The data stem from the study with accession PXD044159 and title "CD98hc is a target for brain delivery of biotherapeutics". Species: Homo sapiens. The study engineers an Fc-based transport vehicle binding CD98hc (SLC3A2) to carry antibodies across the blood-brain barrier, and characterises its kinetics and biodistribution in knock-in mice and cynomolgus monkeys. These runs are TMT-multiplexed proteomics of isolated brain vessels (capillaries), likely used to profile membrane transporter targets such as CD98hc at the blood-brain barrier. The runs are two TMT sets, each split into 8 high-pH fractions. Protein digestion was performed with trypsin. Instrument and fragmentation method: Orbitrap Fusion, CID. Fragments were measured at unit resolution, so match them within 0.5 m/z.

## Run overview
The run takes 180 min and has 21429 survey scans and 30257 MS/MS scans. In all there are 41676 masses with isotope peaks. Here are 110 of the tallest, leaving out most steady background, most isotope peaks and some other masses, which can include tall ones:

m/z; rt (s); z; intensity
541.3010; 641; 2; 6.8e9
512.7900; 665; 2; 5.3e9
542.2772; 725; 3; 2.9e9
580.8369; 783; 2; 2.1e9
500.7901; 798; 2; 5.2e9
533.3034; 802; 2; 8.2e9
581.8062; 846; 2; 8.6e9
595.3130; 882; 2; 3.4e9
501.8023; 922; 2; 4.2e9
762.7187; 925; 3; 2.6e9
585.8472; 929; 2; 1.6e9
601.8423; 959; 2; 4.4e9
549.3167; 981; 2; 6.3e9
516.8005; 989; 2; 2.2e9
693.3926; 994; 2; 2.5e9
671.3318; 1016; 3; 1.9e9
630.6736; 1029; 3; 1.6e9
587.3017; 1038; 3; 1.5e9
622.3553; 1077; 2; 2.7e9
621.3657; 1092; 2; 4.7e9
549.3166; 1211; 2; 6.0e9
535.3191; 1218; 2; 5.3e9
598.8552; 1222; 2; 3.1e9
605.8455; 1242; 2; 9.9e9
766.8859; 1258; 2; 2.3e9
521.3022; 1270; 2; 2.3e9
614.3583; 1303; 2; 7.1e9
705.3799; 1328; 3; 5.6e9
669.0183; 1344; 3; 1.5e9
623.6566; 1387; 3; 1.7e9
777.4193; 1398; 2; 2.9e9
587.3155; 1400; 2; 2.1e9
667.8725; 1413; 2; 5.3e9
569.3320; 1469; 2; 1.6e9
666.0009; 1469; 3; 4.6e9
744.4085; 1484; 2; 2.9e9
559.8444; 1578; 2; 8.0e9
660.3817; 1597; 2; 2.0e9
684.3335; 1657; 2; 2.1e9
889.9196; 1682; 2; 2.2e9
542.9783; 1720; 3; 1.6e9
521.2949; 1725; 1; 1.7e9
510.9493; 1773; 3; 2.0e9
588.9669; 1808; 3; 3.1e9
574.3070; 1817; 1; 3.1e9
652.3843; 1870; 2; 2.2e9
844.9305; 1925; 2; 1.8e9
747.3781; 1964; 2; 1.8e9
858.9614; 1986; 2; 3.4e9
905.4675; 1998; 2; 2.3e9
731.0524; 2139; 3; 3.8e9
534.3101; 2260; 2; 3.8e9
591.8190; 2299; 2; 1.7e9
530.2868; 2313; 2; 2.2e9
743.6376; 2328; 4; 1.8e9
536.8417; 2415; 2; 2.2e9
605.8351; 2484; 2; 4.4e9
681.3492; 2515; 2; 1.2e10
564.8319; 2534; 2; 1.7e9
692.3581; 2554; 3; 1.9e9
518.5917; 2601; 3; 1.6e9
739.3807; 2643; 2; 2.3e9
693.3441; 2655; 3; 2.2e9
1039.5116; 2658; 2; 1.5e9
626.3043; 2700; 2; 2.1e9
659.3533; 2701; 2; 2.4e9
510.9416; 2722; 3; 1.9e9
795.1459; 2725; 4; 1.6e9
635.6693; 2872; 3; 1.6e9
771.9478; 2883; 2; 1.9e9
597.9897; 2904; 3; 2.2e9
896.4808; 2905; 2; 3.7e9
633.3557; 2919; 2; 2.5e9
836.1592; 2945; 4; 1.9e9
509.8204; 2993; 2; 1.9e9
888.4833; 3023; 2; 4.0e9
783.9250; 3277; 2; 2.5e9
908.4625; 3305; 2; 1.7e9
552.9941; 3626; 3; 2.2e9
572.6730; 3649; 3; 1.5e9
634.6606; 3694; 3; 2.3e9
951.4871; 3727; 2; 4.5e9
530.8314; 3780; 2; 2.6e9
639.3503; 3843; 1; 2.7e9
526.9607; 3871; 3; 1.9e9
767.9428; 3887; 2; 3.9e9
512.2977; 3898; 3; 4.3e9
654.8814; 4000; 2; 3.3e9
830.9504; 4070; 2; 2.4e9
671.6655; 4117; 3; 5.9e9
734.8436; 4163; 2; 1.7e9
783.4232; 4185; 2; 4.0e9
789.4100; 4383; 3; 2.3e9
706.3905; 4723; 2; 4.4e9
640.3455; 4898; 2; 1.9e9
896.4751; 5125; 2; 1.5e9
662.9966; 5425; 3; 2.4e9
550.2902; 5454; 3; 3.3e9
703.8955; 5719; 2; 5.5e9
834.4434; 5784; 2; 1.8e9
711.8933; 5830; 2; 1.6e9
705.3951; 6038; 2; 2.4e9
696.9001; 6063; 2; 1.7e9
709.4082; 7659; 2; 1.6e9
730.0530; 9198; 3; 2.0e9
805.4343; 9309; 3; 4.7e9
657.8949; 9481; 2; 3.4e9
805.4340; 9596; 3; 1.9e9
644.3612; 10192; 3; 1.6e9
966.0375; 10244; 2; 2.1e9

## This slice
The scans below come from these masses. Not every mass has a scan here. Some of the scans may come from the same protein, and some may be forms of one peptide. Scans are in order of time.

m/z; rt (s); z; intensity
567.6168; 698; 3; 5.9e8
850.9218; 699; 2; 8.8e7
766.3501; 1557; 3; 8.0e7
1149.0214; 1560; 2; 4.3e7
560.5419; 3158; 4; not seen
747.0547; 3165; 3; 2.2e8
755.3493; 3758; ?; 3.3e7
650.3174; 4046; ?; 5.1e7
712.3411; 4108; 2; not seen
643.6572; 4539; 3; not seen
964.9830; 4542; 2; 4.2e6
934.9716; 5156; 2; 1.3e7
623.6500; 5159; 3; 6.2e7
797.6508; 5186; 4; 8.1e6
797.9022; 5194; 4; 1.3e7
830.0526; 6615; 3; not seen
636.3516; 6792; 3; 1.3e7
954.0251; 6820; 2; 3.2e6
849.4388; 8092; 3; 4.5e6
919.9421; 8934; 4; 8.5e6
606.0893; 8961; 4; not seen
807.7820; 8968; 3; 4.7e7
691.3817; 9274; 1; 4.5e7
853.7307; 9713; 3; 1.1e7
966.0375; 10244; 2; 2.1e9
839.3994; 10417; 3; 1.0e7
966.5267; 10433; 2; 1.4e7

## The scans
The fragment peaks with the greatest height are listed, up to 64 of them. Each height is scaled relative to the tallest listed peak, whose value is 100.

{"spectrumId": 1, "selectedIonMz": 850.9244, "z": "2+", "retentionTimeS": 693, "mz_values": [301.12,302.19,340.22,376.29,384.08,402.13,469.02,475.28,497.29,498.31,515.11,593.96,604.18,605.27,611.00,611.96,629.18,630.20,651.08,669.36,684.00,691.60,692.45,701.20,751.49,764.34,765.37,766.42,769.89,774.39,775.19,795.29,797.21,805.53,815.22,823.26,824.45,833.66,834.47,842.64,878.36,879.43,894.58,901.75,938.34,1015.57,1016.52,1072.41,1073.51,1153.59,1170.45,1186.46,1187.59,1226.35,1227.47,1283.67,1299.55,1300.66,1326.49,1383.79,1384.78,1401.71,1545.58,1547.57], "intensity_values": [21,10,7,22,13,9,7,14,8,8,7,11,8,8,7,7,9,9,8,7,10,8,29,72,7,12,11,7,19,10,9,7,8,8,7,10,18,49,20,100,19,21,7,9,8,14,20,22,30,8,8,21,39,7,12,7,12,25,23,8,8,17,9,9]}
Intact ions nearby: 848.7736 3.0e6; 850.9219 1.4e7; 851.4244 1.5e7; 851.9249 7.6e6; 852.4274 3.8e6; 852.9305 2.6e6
Call: YHTINGHNC[+57.0215]EVK[+229.1629] - 99%
Source protein: Heterogeneous nuclear ribonucleoprotein A3 (HNRNPA3, P51991)
Fragment assignments:
301.12	b2+
376.29	y1+
384.08	b3-H2O+
402.13	b3+
475.28	y2+
497.29	b4-H2O+
515.11	b4+
593.96	y8++
604.18	y3+
611.96	b5-NH3+
629.18	b5+
669.36	b6-NH3+
701.20	y10++
764.34	y4+
795.29	a7+
805.53	b7-H2O+
823.26	b7+
878.36	y5+
1015.57	y6+
1072.41	y7+
1186.46	y8+
1226.35	b10+
1299.55	y9+

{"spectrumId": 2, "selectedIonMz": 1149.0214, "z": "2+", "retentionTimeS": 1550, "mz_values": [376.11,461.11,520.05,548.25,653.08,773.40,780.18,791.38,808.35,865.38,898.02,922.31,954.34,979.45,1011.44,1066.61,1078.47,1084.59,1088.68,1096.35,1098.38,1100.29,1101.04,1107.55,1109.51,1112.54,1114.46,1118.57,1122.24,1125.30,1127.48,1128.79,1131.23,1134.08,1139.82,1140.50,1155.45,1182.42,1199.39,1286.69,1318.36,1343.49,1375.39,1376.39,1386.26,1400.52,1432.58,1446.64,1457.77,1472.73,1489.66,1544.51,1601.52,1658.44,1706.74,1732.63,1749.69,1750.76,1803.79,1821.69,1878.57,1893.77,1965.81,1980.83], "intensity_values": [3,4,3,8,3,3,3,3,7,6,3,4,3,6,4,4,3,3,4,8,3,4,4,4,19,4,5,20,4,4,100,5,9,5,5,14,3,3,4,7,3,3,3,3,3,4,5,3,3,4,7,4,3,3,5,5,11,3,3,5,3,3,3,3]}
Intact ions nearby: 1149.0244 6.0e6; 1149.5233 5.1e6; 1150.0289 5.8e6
Call: [+229.1629]-SSGSPYGGGYGSGGGSGGYGSR[+0.9840]R - 80% / [+229.1629]-SSGSPYGGGYGSGGGSGGYGSRR[+0.9840] - 10%
The fragments leave the site open.
Source protein: Heterogeneous nuclear ribonucleoprotein A3 (HNRNPA3, P51991)
Fragment assignments (top candidate):
376.11	a2+
461.11	b3+
548.25	b4+
791.38	b6-NH3+
808.35	b6+
865.38	b7+
922.31	b8+
954.34	y10+
979.45	b9+
1011.44	y11+
1098.38	y12+
1114.46	a10+
1155.45	y13+
1199.39	b11+
1286.69	b12+
1343.49	b13+
1400.52	b14+
1432.58	y16+
1489.66	y17+
1544.51	b16+
1601.52	b17+
1732.63	y19-NH3+
1749.69	y19+
1750.76	y19+ iso1
1803.79	b19-H2O+
1821.69	b19+
1893.77	y21+
1965.81	b21+
1980.83	y22+

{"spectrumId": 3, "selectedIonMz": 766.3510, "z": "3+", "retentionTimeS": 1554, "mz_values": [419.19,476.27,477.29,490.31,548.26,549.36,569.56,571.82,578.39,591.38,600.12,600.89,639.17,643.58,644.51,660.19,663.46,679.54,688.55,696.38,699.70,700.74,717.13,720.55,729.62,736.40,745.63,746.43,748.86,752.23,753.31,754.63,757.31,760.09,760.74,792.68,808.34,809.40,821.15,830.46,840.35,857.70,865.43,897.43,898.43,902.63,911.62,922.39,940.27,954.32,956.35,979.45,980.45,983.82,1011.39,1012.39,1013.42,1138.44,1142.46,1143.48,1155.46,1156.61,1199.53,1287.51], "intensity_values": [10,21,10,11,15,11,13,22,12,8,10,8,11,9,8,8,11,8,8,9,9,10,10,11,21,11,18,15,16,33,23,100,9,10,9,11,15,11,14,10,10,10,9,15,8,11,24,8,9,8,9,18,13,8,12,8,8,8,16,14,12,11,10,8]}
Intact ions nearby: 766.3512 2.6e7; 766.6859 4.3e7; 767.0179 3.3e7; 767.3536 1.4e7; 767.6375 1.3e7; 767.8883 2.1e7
Call: [+229.1629]-SSGSPYGGGYGSGGGSGGYGSR[+0.9840]R - 85% / [+229.1629]-SSGSPYGGGYGSGGGSGGYGSRR[+0.9840] - 5%
The fragments leave the site open.
Source protein: Heterogeneous nuclear ribonucleoprotein A3 (HNRNPA3, P51991)
Fragment assignments (top candidate):
419.19	y3+
476.27	y4+
548.26	b4+
578.39	y13++
591.38	b11-H2O++
639.17	y5+
688.55	y15++
696.38	y6+
700.74	b14++
753.31	y7+
808.34	b6+
840.35	y8+
865.43	b7+
897.43	y9+
898.43	y9+ iso1
911.62	b19++
922.39	b8+
954.32	y10+
979.45	b9+
980.45	b9+ iso1
983.82	b21++
1011.39	y11+
1012.39	y11+ iso1
1138.44	y13-NH3+
1142.46	b10+
1143.48	b10+ iso1
1155.46	y13+
1156.61	y13+ iso1
1199.53	b11+

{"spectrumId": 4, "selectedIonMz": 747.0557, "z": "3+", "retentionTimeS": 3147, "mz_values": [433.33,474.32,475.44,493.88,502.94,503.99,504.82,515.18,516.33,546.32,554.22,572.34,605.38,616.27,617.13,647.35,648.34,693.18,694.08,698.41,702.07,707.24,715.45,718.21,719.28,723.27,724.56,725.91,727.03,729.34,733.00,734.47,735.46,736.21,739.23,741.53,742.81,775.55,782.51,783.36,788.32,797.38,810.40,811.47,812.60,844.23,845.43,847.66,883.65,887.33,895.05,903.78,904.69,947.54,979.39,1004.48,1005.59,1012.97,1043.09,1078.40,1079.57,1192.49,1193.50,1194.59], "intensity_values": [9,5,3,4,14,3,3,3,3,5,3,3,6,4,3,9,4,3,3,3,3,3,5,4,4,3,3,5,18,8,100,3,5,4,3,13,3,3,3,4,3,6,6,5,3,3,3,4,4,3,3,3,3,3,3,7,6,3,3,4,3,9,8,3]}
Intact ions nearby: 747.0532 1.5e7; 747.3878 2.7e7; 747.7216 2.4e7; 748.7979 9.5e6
Call: [+229.1629]-EDAANNYAR[+0.9840]GHYTIGK[+229.1629] - 70% / [+229.1629]-EDAAN[+0.9840]NYARGHYTIGK[+229.1629] - 10% / [+229.1629]-EDAANN[+0.9840]YARGHYTIGK[+229.1629] - 10%
The fragments leave the site open.
Source protein: Tubulin alpha-1A chain (TUBA1A, Q71U36) (or a close relative)
Fragment assignments (top candidate):
433.33	y2+
502.94	y7++
546.32	y3+
616.27	b4+
647.35	y4+
648.34	y4+ iso1
698.41	y10++
810.40	y5+
947.54	y6+
1004.48	y7+
1078.40	b8+
1079.57	b8+ iso1

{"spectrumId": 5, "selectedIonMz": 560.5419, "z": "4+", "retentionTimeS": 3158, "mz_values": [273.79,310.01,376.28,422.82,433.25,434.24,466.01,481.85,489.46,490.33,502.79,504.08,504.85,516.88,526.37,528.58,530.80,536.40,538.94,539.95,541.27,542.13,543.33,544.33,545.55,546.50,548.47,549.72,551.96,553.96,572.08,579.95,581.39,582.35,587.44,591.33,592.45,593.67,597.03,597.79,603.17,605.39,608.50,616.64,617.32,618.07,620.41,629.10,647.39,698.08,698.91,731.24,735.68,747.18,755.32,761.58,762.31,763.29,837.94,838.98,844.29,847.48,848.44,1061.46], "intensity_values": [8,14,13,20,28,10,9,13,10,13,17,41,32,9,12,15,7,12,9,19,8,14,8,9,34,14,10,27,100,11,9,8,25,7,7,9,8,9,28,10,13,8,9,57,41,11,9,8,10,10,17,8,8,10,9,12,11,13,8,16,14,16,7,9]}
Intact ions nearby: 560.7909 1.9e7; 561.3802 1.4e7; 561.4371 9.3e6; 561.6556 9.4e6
Call: [+229.1629]-EDAANNYAR[+0.9840]GHYTIGK[+229.1629] - 85%
Source protein: Tubulin alpha-1A chain (TUBA1A, Q71U36) (or a close relative)
Fragment assignments:
273.79	y3++
376.28	y1+
433.25	y2+
434.24	y2+ iso1
504.08	y11+++
530.80	b8-H2O++
539.95	b8++
545.55	b3+
581.39	y8++
617.32	y9++
647.39	y4+
755.32	y11++
844.29	b6+
847.48	b13++

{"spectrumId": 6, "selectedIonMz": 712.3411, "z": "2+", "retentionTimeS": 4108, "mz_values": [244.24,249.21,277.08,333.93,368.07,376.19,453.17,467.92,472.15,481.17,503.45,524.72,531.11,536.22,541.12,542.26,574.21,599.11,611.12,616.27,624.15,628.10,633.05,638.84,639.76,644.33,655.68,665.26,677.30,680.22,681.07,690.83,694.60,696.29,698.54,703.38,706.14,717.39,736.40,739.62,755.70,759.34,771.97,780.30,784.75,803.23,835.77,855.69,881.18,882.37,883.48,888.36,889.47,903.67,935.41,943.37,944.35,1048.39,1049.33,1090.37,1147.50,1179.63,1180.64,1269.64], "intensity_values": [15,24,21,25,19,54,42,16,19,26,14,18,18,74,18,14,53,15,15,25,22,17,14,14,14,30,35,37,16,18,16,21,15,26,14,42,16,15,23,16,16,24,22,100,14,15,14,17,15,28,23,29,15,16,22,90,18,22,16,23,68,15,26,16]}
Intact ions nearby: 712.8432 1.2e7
Call: IYGFYDEC[+57.0215]K[+229.1629] - 99%
Source protein: Serine/threonine-protein phosphatase PP1-beta catalytic subunit (PPP1CB, P62140) (or a close relative)
Fragment assignments:
277.08	b2+
376.19	y1+
472.15	y5++
481.17	b4+
536.22	y2+
574.21	y7++
616.27	a5+
644.33	b5+
655.68	y8++
665.26	y3+
703.38	p-H2O++
759.34	b6+
780.30	y4+
888.36	b7+
889.47	b7+ iso1
943.37	y5+
944.35	y5+ iso1
1048.39	b8+
1049.33	b8+ iso1
1090.37	y6+
1147.50	y7+

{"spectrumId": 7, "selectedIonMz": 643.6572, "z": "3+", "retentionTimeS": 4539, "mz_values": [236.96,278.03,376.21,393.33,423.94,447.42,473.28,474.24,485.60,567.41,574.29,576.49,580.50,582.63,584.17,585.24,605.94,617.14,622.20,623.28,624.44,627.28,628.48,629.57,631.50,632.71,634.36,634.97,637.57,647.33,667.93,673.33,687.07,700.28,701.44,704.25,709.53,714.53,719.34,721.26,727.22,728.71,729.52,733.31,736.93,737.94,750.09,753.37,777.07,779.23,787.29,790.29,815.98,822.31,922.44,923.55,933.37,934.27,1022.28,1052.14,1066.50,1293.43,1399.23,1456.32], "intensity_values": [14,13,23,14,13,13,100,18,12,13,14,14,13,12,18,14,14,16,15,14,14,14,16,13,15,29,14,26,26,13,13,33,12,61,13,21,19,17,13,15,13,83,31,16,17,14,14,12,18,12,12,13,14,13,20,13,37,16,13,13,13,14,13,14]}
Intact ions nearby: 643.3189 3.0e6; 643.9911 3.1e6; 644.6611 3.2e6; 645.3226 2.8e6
Call: YYEQPDNGVLNYPK[+229.1629] - 99%
Source protein: Sodium/potassium-transporting ATPase subunit beta-2 (ATP1B2, P14415)
Fragment assignments:
376.21	y1+
473.28	y2+
474.24	y2+ iso1
567.41	y8++
584.17	b4+
647.33	b11++
673.33	y10++
728.71	b12++
733.31	y4-NH3+
779.23	b6-NH3+
1066.50	b9+
1293.43	b11+

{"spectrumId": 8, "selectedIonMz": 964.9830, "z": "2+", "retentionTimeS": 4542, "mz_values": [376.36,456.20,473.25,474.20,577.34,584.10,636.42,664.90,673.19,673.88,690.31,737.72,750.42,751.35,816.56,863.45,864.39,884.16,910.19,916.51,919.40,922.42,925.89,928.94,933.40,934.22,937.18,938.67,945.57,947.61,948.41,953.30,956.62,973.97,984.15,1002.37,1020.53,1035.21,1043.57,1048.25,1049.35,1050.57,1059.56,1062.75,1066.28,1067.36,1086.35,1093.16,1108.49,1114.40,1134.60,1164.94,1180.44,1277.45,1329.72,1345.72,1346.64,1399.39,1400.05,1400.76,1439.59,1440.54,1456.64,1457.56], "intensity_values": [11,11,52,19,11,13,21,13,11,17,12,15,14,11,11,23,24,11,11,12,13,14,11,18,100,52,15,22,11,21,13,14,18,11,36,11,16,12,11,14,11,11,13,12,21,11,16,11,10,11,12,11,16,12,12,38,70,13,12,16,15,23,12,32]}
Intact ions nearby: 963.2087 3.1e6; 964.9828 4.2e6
The same neutral mass as scan 7, at another charge and at about the same time. Recurring here: scan 7's b4+, b9+, y1+ and y2+.
Call: YYEQPDNGVLNYPK[+229.1629] - 99%
Source protein: Sodium/potassium-transporting ATPase subunit beta-2 (ATP1B2, P14415)
Fragment assignments:
376.36	y1+
456.20	b3+
473.25	y2+
474.20	y2+ iso1
584.10	b4+
636.42	y3+
750.42	y4+
863.45	y5+
910.19	b7+
1066.28	b9+
1067.36	b9+ iso1
1345.72	y10+
1439.59	b12-NH3+
1456.64	b12+

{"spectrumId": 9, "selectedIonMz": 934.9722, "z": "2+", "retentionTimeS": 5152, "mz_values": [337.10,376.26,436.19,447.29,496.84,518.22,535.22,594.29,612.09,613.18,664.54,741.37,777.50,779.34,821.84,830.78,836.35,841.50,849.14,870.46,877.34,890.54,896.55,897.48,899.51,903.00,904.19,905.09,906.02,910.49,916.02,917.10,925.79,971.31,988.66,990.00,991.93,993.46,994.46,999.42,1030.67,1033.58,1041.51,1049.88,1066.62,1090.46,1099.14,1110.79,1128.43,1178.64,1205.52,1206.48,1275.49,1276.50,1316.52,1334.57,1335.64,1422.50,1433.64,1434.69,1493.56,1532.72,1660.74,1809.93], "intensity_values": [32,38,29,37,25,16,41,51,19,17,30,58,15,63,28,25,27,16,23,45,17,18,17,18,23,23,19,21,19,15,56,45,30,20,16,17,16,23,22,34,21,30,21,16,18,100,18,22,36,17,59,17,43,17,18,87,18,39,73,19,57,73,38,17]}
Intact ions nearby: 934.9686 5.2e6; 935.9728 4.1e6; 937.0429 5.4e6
Call: AHQVVEDGYEFFAK[+229.1629] - 99%
Source protein: Serine/threonine-protein phosphatase PP1-beta catalytic subunit (PPP1CB, P62140) (or a close relative)
Fragment assignments:
337.10	b3+
376.26	y1+
436.19	b4+
447.29	y2+
518.22	b5-NH3+
535.22	b5+
594.29	y3+
741.37	y4+
779.34	b7+
821.84	y12-H2O++
830.78	y12++
836.35	b8+
870.46	y5+
890.54	y13-H2O++
899.51	y13++
925.79	p-H2O++
999.42	b9+
1033.58	y6+
1090.46	y7+
1128.43	b10+
1205.52	y8+
1206.48	y8+ iso1
1275.49	b11+
1276.50	b11+ iso1
1316.52	y9-H2O+
1334.57	y9+
1335.64	y9+ iso1
1422.50	b12+
1433.64	y10+
1434.69	y10+ iso1
1493.56	b13+
1532.72	y11+
1660.74	y12+

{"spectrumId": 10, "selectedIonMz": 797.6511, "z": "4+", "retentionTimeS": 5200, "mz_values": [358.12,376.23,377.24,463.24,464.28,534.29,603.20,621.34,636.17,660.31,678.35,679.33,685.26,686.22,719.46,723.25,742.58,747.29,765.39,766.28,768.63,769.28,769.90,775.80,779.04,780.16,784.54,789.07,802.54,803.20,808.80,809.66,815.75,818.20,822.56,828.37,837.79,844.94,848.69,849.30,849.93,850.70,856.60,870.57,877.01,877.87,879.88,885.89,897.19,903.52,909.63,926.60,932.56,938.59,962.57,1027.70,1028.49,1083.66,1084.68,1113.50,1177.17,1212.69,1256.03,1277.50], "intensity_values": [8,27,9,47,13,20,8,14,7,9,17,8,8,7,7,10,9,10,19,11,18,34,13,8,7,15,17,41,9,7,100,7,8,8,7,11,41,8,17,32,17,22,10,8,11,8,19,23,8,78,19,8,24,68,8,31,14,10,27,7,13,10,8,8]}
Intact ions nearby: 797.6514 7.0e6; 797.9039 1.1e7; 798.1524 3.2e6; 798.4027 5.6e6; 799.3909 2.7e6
Call: [+229.1629]-K[+229.1629]QEDGEEYVC[+57.0215]PMELGQASGSASK[+229.1629] - 99%
Source protein: Liprin-beta-1 (PPFIBP1, Q86W92)
Fragment assignments:
376.23	y1+
377.24	y1+ iso1
463.24	y2+
464.28	y2+ iso1
534.29	y3+
621.34	y4+
660.31	y5-H2O+
678.35	y5+
679.33	y5+ iso1
719.46	b8++
765.39	y6+
766.28	y6+ iso1
769.28	b9++
849.30	b10++
1027.70	b13++
1256.03	b18++

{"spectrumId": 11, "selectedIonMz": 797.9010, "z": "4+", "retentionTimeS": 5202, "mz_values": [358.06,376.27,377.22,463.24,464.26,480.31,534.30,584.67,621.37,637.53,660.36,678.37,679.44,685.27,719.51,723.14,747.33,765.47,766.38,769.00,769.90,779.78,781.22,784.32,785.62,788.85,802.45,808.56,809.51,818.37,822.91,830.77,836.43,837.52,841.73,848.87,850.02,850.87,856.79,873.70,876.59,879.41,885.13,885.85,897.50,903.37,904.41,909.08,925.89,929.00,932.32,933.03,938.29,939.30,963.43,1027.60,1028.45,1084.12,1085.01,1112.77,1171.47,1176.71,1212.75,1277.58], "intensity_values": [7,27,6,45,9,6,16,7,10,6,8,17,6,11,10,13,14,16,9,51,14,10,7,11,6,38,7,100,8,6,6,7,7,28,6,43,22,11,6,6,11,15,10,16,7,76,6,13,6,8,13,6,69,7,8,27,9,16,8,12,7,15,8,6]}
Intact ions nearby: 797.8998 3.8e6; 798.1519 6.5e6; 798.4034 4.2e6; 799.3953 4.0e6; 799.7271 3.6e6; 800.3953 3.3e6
Call: [+229.1629]-K[+229.1629]QEDGEEYVC[+57.0215]PMELGQASGSASK[+229.1629] selected as M+1 - 90%
Source protein: Liprin-beta-1 (PPFIBP1, Q86W92)
Fragment assignments:
376.27	y1+
377.22	y1+ iso1
463.24	y2+
464.26	y2+ iso1
480.31	b4++
534.30	y3+
621.37	y4+
660.36	y5-H2O+
678.37	y5+
679.44	y5+ iso1
719.51	b8++
747.33	y6-H2O+
765.47	y6+
766.38	y6+ iso1
769.00	b9++
836.43	y7+
848.87	b10++
897.50	b11++
963.43	b12++
1027.60	b13++
1084.12	b14++
1112.77	b15++
1176.71	b16++

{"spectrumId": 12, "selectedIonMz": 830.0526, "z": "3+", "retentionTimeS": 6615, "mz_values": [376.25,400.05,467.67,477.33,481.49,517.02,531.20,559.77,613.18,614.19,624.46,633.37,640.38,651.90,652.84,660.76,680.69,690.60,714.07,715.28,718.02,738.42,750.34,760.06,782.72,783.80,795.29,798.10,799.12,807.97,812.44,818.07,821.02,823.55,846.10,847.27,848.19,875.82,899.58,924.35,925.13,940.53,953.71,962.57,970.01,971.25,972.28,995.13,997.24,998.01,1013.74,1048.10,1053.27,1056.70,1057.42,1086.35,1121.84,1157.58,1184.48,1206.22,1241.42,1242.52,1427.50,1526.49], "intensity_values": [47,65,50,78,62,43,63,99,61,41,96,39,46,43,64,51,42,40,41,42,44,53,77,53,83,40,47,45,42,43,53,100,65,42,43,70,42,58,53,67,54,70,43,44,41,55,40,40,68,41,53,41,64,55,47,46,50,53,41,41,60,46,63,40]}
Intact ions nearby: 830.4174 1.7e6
Call: [+229.1629]-FVHWYVGEGMEEGEFSEAR - 99%
Source protein: Tubulin alpha-1A chain (TUBA1A, Q71U36) (or a close relative)
Fragment assignments:
531.20	b6++
559.77	b7++
613.18	b3+
624.46	b8++
652.84	b9++
738.42	y6+
782.72	b11++
795.29	y7+
847.27	b12++
875.82	b13++
924.35	y8+
940.53	b14++
962.57	b5+
1053.27	y9+
1056.70	y18++
1057.42	b16++
1121.84	b17++
1157.58	b18++
1184.48	y10+
1241.42	y11+
1242.52	y11+ iso1
1427.50	y13+
1526.49	y14+

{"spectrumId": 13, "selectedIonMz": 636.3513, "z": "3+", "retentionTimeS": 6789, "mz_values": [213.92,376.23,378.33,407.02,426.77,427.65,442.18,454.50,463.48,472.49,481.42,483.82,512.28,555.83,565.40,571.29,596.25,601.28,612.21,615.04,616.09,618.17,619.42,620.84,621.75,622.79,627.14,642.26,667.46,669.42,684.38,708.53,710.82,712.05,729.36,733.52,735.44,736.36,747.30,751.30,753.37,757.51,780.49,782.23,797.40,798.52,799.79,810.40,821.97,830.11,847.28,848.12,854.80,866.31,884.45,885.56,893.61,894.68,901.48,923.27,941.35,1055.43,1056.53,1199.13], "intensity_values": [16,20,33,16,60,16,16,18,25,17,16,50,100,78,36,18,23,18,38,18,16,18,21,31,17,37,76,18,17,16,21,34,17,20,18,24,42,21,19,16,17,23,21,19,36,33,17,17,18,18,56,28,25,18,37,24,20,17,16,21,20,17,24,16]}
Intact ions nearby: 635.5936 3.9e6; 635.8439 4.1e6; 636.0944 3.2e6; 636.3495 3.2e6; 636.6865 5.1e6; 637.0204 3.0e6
Call: NVVEELLSGNPHIEK[+229.1629] - 99%
Source protein: Calcineurin B homologous protein 3 (TESC, Q96BS2)
Fragment assignments:
213.92	b2+
376.23	y1+
378.33	y4++
426.77	y5++
442.18	b4+
483.82	y6++
512.28	y7++
555.83	y8++
565.40	y13+++
571.29	b5+
601.28	y3-NH3+
612.21	y9++
684.38	b6+
733.52	y11++
757.51	b14-H2O++
797.40	b7+
847.28	y13++
884.45	b8+
885.56	b8+ iso1
941.35	b9+
1055.43	b10+

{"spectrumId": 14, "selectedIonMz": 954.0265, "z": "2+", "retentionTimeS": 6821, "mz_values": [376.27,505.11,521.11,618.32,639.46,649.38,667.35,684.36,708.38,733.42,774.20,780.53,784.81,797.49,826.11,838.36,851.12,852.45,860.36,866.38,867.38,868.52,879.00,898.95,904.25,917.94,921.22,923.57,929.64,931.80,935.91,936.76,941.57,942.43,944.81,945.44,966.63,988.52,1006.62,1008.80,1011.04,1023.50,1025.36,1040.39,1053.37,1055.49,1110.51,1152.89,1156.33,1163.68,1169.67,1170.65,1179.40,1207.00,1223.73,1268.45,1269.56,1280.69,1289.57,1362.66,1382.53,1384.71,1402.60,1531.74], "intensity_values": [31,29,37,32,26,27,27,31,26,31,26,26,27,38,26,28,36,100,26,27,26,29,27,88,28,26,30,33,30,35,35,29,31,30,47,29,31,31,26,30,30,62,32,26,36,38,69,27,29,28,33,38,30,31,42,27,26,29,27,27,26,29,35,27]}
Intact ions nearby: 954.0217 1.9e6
Same neutral mass as scan 13, in a different charge state. Recurring here: that scan's b6+, b7+, b9+, b10+, y1+ and y11++.
Call: NVVEELLSGNPHIEK[+229.1629] - 99%
Source protein: Calcineurin B homologous protein 3 (TESC, Q96BS2)
Fragment assignments:
376.27	y1+
505.11	y2+
618.32	y3+
667.35	b6-NH3+
684.36	b6+
733.42	y11++
797.49	b7+
852.45	y5+
866.38	b8-H2O+
941.57	b9+
944.81	p-H2O++
966.63	y6+
1023.50	y7+
1055.49	b10+
1110.51	y8+
1223.73	y9+
1289.57	b12+
1384.71	b13-H2O+
1402.60	b13+
1531.74	b14+

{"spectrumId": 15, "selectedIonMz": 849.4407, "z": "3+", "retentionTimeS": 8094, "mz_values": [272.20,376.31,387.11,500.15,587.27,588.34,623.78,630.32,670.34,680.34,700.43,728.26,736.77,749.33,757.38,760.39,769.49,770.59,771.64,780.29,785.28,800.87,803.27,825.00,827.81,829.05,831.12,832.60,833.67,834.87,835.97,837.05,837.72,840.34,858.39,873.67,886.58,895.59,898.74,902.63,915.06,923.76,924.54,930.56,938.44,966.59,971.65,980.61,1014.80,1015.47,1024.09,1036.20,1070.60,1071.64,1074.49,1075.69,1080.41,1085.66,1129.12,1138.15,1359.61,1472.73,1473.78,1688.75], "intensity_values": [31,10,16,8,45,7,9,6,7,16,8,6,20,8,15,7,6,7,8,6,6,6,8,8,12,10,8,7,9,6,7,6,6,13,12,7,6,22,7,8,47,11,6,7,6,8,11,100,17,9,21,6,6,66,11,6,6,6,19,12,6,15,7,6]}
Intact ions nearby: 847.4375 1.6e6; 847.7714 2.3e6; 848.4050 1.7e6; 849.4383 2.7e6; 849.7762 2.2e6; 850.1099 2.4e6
Call: [+229.1629]-ETGINTGSQELLSETGISLDPR - 99%
Source protein: Inhibitor of nuclear factor kappa-B kinase subunit alpha (CHUK, O15111)
Fragment assignments:
272.20	y2+
387.11	y3+
500.15	y4+
587.27	y5+
588.34	y5+ iso1
623.78	b10++
630.32	b4+
680.34	b11++
700.43	y6+
736.77	b12++
757.38	y7+
771.64	b13-H2O++
780.29	b13++
835.97	b14-H2O++
840.34	y8-H2O+
858.39	y8+
886.58	b15-H2O++
895.59	b15++
915.06	b16-H2O++
923.76	b16++
971.65	b17-H2O++
980.61	b17++
1015.47	y19++
1024.09	b18++
1071.64	b19-H2O++
1074.49	y10+
1075.69	y10+ iso1
1085.66	y21-H2O++
1129.12	b20-H2O++
1138.15	b20++
1359.61	b11+
1472.73	b12+
1473.78	b12+ iso1
1688.75	b14+

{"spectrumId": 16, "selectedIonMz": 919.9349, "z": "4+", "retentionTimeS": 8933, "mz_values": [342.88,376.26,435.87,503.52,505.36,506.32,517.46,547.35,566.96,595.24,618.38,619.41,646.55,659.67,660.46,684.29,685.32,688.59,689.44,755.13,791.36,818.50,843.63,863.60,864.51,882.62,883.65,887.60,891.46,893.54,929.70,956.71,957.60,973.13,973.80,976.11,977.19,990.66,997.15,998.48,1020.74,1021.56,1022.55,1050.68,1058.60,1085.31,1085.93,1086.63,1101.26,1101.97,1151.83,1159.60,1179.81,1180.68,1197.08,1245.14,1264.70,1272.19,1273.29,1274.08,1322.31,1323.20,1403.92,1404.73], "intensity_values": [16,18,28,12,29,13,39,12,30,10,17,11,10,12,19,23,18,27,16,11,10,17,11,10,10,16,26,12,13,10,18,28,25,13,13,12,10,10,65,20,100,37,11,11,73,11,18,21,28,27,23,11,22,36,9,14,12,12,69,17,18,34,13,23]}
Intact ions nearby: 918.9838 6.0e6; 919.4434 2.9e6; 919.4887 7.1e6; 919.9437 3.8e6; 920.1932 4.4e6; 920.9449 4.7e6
Call: [+229.1629]-AFVHWYVGEGMEEGEFSEAREDMAALEK[+229.1629] selected as M+1 - 45% / [+229.1629]-AFVHWYVGEGMEEGEFSEAR[+0.9840]EDMAALEK[+229.1629] - 10%
The 1 Da shift has two readings: isotope or deamidation.
Source protein: Tubulin alpha-1A chain (TUBA1A, Q71U36) (or a close relative), if the peptide is right
Fragment assignments (top candidate):
342.88	b4++
376.26	y1+
435.87	b5++
505.36	y2+
506.32	y2+ iso1
517.46	b6++
547.35	b3+
566.96	b7++
595.24	b8++
618.38	y3+
646.55	y9++
684.29	b4+
688.59	b10++
818.50	b12++
863.60	y13++
891.46	y6+
956.71	y15++
976.11	b15++
1085.93	y17++
1179.81	y19++
1322.31	y22++
1403.92	y23++

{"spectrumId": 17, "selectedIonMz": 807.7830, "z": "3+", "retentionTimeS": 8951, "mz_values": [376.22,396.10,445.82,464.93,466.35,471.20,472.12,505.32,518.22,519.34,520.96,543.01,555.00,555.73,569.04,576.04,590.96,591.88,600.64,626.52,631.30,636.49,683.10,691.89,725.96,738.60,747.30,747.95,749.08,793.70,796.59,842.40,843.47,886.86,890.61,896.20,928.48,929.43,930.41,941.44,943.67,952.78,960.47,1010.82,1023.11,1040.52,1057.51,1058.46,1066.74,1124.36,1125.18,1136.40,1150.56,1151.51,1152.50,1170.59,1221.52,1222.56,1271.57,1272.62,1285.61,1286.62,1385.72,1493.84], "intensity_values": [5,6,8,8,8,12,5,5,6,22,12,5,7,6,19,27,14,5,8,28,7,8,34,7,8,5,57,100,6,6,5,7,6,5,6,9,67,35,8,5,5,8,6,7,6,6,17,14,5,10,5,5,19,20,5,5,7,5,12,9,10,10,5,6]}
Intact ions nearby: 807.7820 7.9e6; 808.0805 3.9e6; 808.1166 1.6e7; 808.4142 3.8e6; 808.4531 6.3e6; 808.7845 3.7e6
Call: [+229.1629]-HVPR[+0.9840]AVFVDLEPTVIDEVR - 85%
Source protein: Tubulin alpha-1A chain (TUBA1A, Q71U36) (or a close relative)
Fragment assignments:
445.82	b6++
464.93	y8++
466.35	b2+
518.22	y4+
519.34	b7++
569.04	b8++
626.52	b9++
631.30	y5+
683.10	b10++
747.30	b11++
890.61	b6+
896.20	b14++
928.48	y8+
929.43	y8+ iso1
952.78	b15++
1040.52	y9-NH3+
1057.51	y9+
1058.46	y9+ iso1
1124.36	b18++
1170.59	y10+
1285.61	y11+
1286.62	y11+ iso1
1493.84	b11+

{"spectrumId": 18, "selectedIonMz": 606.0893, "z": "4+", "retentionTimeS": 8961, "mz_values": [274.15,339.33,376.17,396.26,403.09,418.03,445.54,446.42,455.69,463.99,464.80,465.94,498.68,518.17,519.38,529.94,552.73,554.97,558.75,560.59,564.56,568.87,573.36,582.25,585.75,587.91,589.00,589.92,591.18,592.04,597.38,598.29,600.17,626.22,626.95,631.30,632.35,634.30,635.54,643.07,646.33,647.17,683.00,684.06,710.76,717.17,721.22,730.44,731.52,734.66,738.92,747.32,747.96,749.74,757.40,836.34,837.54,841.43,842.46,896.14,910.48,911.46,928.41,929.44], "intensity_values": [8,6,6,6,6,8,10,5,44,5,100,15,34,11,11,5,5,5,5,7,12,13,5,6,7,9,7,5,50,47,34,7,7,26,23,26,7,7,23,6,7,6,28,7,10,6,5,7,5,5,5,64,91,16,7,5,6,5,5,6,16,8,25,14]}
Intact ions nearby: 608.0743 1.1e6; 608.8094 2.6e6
The same neutral mass as scan 17, in a different charge state and at about the same time. Recurring here: that scan's b8++, b9++, b10++, b11++, y4+, y5+, y8+ and y8++.
Call: [+229.1629]-HVPR[+0.9840]AVFVDLEPTVIDEVR - 85%
Source protein: Tubulin alpha-1A chain (TUBA1A, Q71U36) (or a close relative)
Fragment assignments:
274.15	y2+
403.09	y3+
455.69	b10+++
464.80	y8++
498.68	b11+++
518.17	y4+
568.87	b8++
585.75	y10++
626.22	b9++
631.30	y5+
632.35	y5+ iso1
635.54	b15+++
683.00	b10++
730.44	y6+
747.32	b11++
749.74	b18+++
910.48	y8-H2O+
928.41	y8+
929.44	y8+ iso1

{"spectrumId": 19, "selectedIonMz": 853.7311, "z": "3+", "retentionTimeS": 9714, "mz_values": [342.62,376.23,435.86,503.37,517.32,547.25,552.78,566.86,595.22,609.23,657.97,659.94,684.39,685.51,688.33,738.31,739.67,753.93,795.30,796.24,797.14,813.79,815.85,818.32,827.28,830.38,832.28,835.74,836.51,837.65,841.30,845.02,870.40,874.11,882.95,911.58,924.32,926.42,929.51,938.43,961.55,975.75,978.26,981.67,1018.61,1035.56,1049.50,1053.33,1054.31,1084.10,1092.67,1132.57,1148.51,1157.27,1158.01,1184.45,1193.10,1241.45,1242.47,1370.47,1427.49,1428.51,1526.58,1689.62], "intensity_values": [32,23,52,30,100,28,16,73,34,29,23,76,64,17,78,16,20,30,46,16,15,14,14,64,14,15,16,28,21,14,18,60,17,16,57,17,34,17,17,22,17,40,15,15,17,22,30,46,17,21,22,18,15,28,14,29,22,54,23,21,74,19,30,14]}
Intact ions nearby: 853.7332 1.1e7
Relative to scan 12, this peptide measures about 71.04 Da heavier. Recurring here: scan 12's y6+, y7+, y8+, y9+, y10+, y11+, y13+ and y14+. Shifted by that mass, divided by the ion's charge: that scan's b3+ to 684.39 (b4+ here), b6++ to 566.86 (b7++ here), b7++ to 595.22 (b8++ here), b8++ to 659.94 (b9++ here), b9++ to 688.33 (b10++ here).
Call: [+229.1629]-AFVHWYVGEGMEEGEFSEAR - 99%
Source protein: Tubulin alpha-1A chain (TUBA1A, Q71U36) (or a close relative)
Fragment assignments:
342.62	b4++
435.86	b5++
517.32	b6++
547.25	b3+
566.86	b7++
595.22	b8++
609.23	y5+
659.94	b9++
684.39	b4+
685.51	b4+ iso1
688.33	b10++
738.31	y6+
753.93	b11++ or y19+++
795.30	y7+
796.24	y7+ iso1
818.32	b12++
845.02	y15++
870.40	b5+
874.11	b13-H2O++
882.95	b13++
911.58	b14++
924.32	y8+
929.51	y16-H2O++
938.43	y16++
975.75	b15++
1049.50	b16++
1053.33	y9+
1054.31	y9+ iso1
1084.10	b17-H2O++
1132.57	b7+
1148.51	b18-H2O++
1157.27	b18++
1184.45	y10+
1193.10	b19++
1241.45	y11+
1242.47	y11+ iso1
1370.47	y12+
1427.49	y13+
1428.51	y13+ iso1
1526.58	y14+
1689.62	y15+

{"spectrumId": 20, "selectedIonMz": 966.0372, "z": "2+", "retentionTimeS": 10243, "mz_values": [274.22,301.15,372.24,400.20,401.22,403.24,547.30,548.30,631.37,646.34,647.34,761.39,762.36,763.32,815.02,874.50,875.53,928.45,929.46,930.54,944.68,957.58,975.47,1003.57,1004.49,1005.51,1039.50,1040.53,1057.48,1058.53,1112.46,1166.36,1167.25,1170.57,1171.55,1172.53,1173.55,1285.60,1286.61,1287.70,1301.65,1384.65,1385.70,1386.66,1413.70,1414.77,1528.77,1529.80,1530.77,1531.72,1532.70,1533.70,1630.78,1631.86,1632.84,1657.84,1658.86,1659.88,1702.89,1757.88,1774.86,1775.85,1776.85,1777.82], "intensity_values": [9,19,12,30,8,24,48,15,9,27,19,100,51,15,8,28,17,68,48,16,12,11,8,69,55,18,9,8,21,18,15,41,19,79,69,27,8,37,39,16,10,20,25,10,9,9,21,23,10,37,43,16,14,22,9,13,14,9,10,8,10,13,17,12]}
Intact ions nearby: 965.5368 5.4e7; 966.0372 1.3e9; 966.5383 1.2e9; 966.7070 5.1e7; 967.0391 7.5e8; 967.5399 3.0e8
Compared with scan 17, the neutral mass is about 490.27 Da lighter. Recurring here: scan 17's y5+, y8+, y9+, y10+ and y11+. Shifted by that mass: that scan's b6+ to 400.20 (b2+ here), b11+ to 1003.57 (b7+ here).
Call: [+229.1629]-AVFVDLEPTVIDEVR - 99%
Source protein: Tubulin alpha-1A chain (TUBA1A, Q71U36) (or a close relative)
Fragment assignments:
274.22	y2+
301.15	b1+
372.24	a2+
400.20	b2+
401.22	b2+ iso1
403.24	y3+
547.30	b3+
548.30	b3+ iso1
631.37	y5+
646.34	b4+
761.39	b5+
762.36	b5+ iso1
874.50	b6+
875.53	b6+ iso1
928.45	y8+
929.46	y8+ iso1
975.47	a7+
1003.57	b7+
1004.49	b7+ iso1
1039.50	y9-H2O+
1057.48	y9+
1058.53	y9+ iso1
1170.57	y10+
1171.55	y10+ iso1
1285.60	y11+
1384.65	y12+
1413.70	b11+
1414.77	b11+ iso1
1528.77	b12+
1529.80	b12+ iso1
1531.72	y13+
1532.70	y13+ iso1
1630.78	y14+
1657.84	b13+
1658.86	b13+ iso1

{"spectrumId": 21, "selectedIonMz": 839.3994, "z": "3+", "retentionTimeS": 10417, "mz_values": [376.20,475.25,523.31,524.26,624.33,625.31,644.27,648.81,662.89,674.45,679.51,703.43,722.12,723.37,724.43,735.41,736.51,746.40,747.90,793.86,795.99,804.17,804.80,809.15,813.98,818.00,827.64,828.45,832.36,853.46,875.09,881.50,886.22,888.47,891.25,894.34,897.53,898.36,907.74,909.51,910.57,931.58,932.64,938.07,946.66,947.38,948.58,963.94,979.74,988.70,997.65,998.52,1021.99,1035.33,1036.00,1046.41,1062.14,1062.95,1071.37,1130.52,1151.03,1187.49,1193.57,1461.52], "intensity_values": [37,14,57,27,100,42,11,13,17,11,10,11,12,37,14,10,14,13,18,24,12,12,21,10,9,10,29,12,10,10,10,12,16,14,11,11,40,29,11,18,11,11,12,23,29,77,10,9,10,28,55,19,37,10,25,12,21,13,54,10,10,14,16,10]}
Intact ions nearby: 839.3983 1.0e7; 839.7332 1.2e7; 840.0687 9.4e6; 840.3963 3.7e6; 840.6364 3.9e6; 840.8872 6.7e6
Call: ESDDPMAYIHFTAEGEVTFK[+229.1629] - 99%
Source protein: Endoplasmin (HSP90B1, P14625)
Fragment assignments:
376.20	y1+
523.31	y2+
524.26	y2+ iso1
624.33	y3+
625.31	y3+ iso1
679.51	y10++
723.37	y4+
724.43	y4+ iso1
747.90	y11++
804.17	b14++ or y12++
886.22	y13++
888.47	b16-H2O++
891.25	b8-H2O+
897.53	b16++
909.51	y6+
910.57	y6+ iso1
938.07	b17-H2O++
947.38	b17++
997.65	b18++
1036.00	y16++
1062.14	b19-H2O++
1071.37	b19++
1151.03	y18++
1193.57	y9-NH3+

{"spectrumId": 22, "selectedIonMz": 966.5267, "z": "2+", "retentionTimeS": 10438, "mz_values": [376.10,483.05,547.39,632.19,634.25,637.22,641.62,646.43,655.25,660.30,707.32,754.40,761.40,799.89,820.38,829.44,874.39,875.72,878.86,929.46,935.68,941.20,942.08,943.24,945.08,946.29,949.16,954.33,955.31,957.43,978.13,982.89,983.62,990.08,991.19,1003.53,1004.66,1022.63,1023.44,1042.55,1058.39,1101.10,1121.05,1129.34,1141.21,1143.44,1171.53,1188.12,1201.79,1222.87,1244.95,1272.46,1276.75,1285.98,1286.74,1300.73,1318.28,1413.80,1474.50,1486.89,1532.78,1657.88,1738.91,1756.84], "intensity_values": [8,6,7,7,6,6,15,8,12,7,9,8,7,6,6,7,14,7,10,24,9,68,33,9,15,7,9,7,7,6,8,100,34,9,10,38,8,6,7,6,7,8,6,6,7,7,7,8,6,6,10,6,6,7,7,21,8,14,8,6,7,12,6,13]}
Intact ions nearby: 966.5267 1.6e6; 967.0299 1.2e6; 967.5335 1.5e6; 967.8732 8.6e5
Relative to scan 20, the neutral mass is about 0.98 Da heavier. Shared peaks include that scan's b3+, b4+, b5+, b6+, b7+, b11+ and b13+.
Call: [+229.1629]-AVFVDLEPTVIDEVR[+0.9840] - 90%
Source protein: Tubulin alpha-1A chain (TUBA1A, Q71U36) (or a close relative)
Fragment assignments:
547.39	b3+
632.19	y5+
646.43	b4+
761.40	b5+
874.39	b6+
929.46	y8+
957.43	p-H2O++
1003.53	b7+
1004.66	b7+ iso1
1058.39	y9+
1171.53	y10+
1201.79	b9+
1300.73	b10+
1413.80	b11+
1532.78	y13+
1657.88	b13+
1738.91	b14-H2O+
1756.84	b14+

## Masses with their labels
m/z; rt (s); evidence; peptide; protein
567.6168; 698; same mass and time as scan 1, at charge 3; YHTINGHNC[+57.0215]EVK[+229.1629]; HNRNPA3
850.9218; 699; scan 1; YHTINGHNC[+57.0215]EVK[+229.1629]; HNRNPA3
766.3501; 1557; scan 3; [+229.1629]-SSGSPYGGGYGSGGGSGGYGSR[+0.9840]R (site uncertain); HNRNPA3
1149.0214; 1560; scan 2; [+229.1629]-SSGSPYGGGYGSGGGSGGYGSR[+0.9840]R (site uncertain); HNRNPA3
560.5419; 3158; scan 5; [+229.1629]-EDAANNYAR[+0.9840]GHYTIGK[+229.1629]; TUBA1A (or a close relative)
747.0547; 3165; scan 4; [+229.1629]-EDAANNYAR[+0.9840]GHYTIGK[+229.1629] (site uncertain); TUBA1A (or a close relative)
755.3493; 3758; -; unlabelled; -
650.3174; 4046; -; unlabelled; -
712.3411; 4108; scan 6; IYGFYDEC[+57.0215]K[+229.1629]; PPP1CB (or a close relative)
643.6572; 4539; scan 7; YYEQPDNGVLNYPK[+229.1629]; ATP1B2
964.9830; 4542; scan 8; YYEQPDNGVLNYPK[+229.1629]; ATP1B2
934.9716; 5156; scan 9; AHQVVEDGYEFFAK[+229.1629]; PPP1CB (or a close relative)
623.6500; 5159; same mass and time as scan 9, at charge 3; AHQVVEDGYEFFAK[+229.1629]; PPP1CB (or a close relative)
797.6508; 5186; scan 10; [+229.1629]-K[+229.1629]QEDGEEYVC[+57.0215]PMELGQASGSASK[+229.1629]; PPFIBP1
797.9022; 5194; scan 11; [+229.1629]-K[+229.1629]QEDGEEYVC[+57.0215]PMELGQASGSASK[+229.1629] selected as M+1; PPFIBP1
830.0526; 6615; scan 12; [+229.1629]-FVHWYVGEGMEEGEFSEAR; TUBA1A (or a close relative)
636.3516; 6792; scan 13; NVVEELLSGNPHIEK[+229.1629]; TESC
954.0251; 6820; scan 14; NVVEELLSGNPHIEK[+229.1629]; TESC
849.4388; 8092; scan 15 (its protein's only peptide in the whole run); [+229.1629]-ETGINTGSQELLSETGISLDPR; CHUK (rests on one peptide)
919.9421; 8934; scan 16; [+229.1629]-AFVHWYVGEGMEEGEFSEAREDMAALEK[+229.1629] selected as M+1 (only a guess); TUBA1A (or a close relative), if the peptide is right
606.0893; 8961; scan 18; [+229.1629]-HVPR[+0.9840]AVFVDLEPTVIDEVR; TUBA1A (or a close relative)
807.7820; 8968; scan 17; [+229.1629]-HVPR[+0.9840]AVFVDLEPTVIDEVR; TUBA1A (or a close relative)
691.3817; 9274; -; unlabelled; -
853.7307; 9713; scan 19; [+229.1629]-AFVHWYVGEGMEEGEFSEAR; TUBA1A (or a close relative)
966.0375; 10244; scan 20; [+229.1629]-AVFVDLEPTVIDEVR; TUBA1A (or a close relative)
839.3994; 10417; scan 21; ESDDPMAYIHFTAEGEVTFK[+229.1629]; HSP90B1
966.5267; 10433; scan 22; [+229.1629]-AVFVDLEPTVIDEVR[+0.9840]; TUBA1A (or a close relative)

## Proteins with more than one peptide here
- Scans 1, 2 and 3: 2 peptides of Heterogeneous nuclear ribonucleoprotein A3 (HNRNPA3, P51991). These scans cover residues 188-199 and 355-377 of its 378 residues.
- Scans 4, 5, 12, 17, 18, 19, 20 and 22: 5 peptides of Tubulin alpha-1A chain (TUBA1A, Q71U36). These scans cover residues 61-79, 97-112 and 403-422 of its 451 residues. Each could also come from a close relative. Scan 16 may belong here too.
- Scans 6 and 9: 2 peptides of Serine/threonine-protein phosphatase PP1-beta catalytic subunit (PPP1CB, P62140). These scans cover residues 132-140 and 246-259 of its 327 residues. Each could also come from a close relative.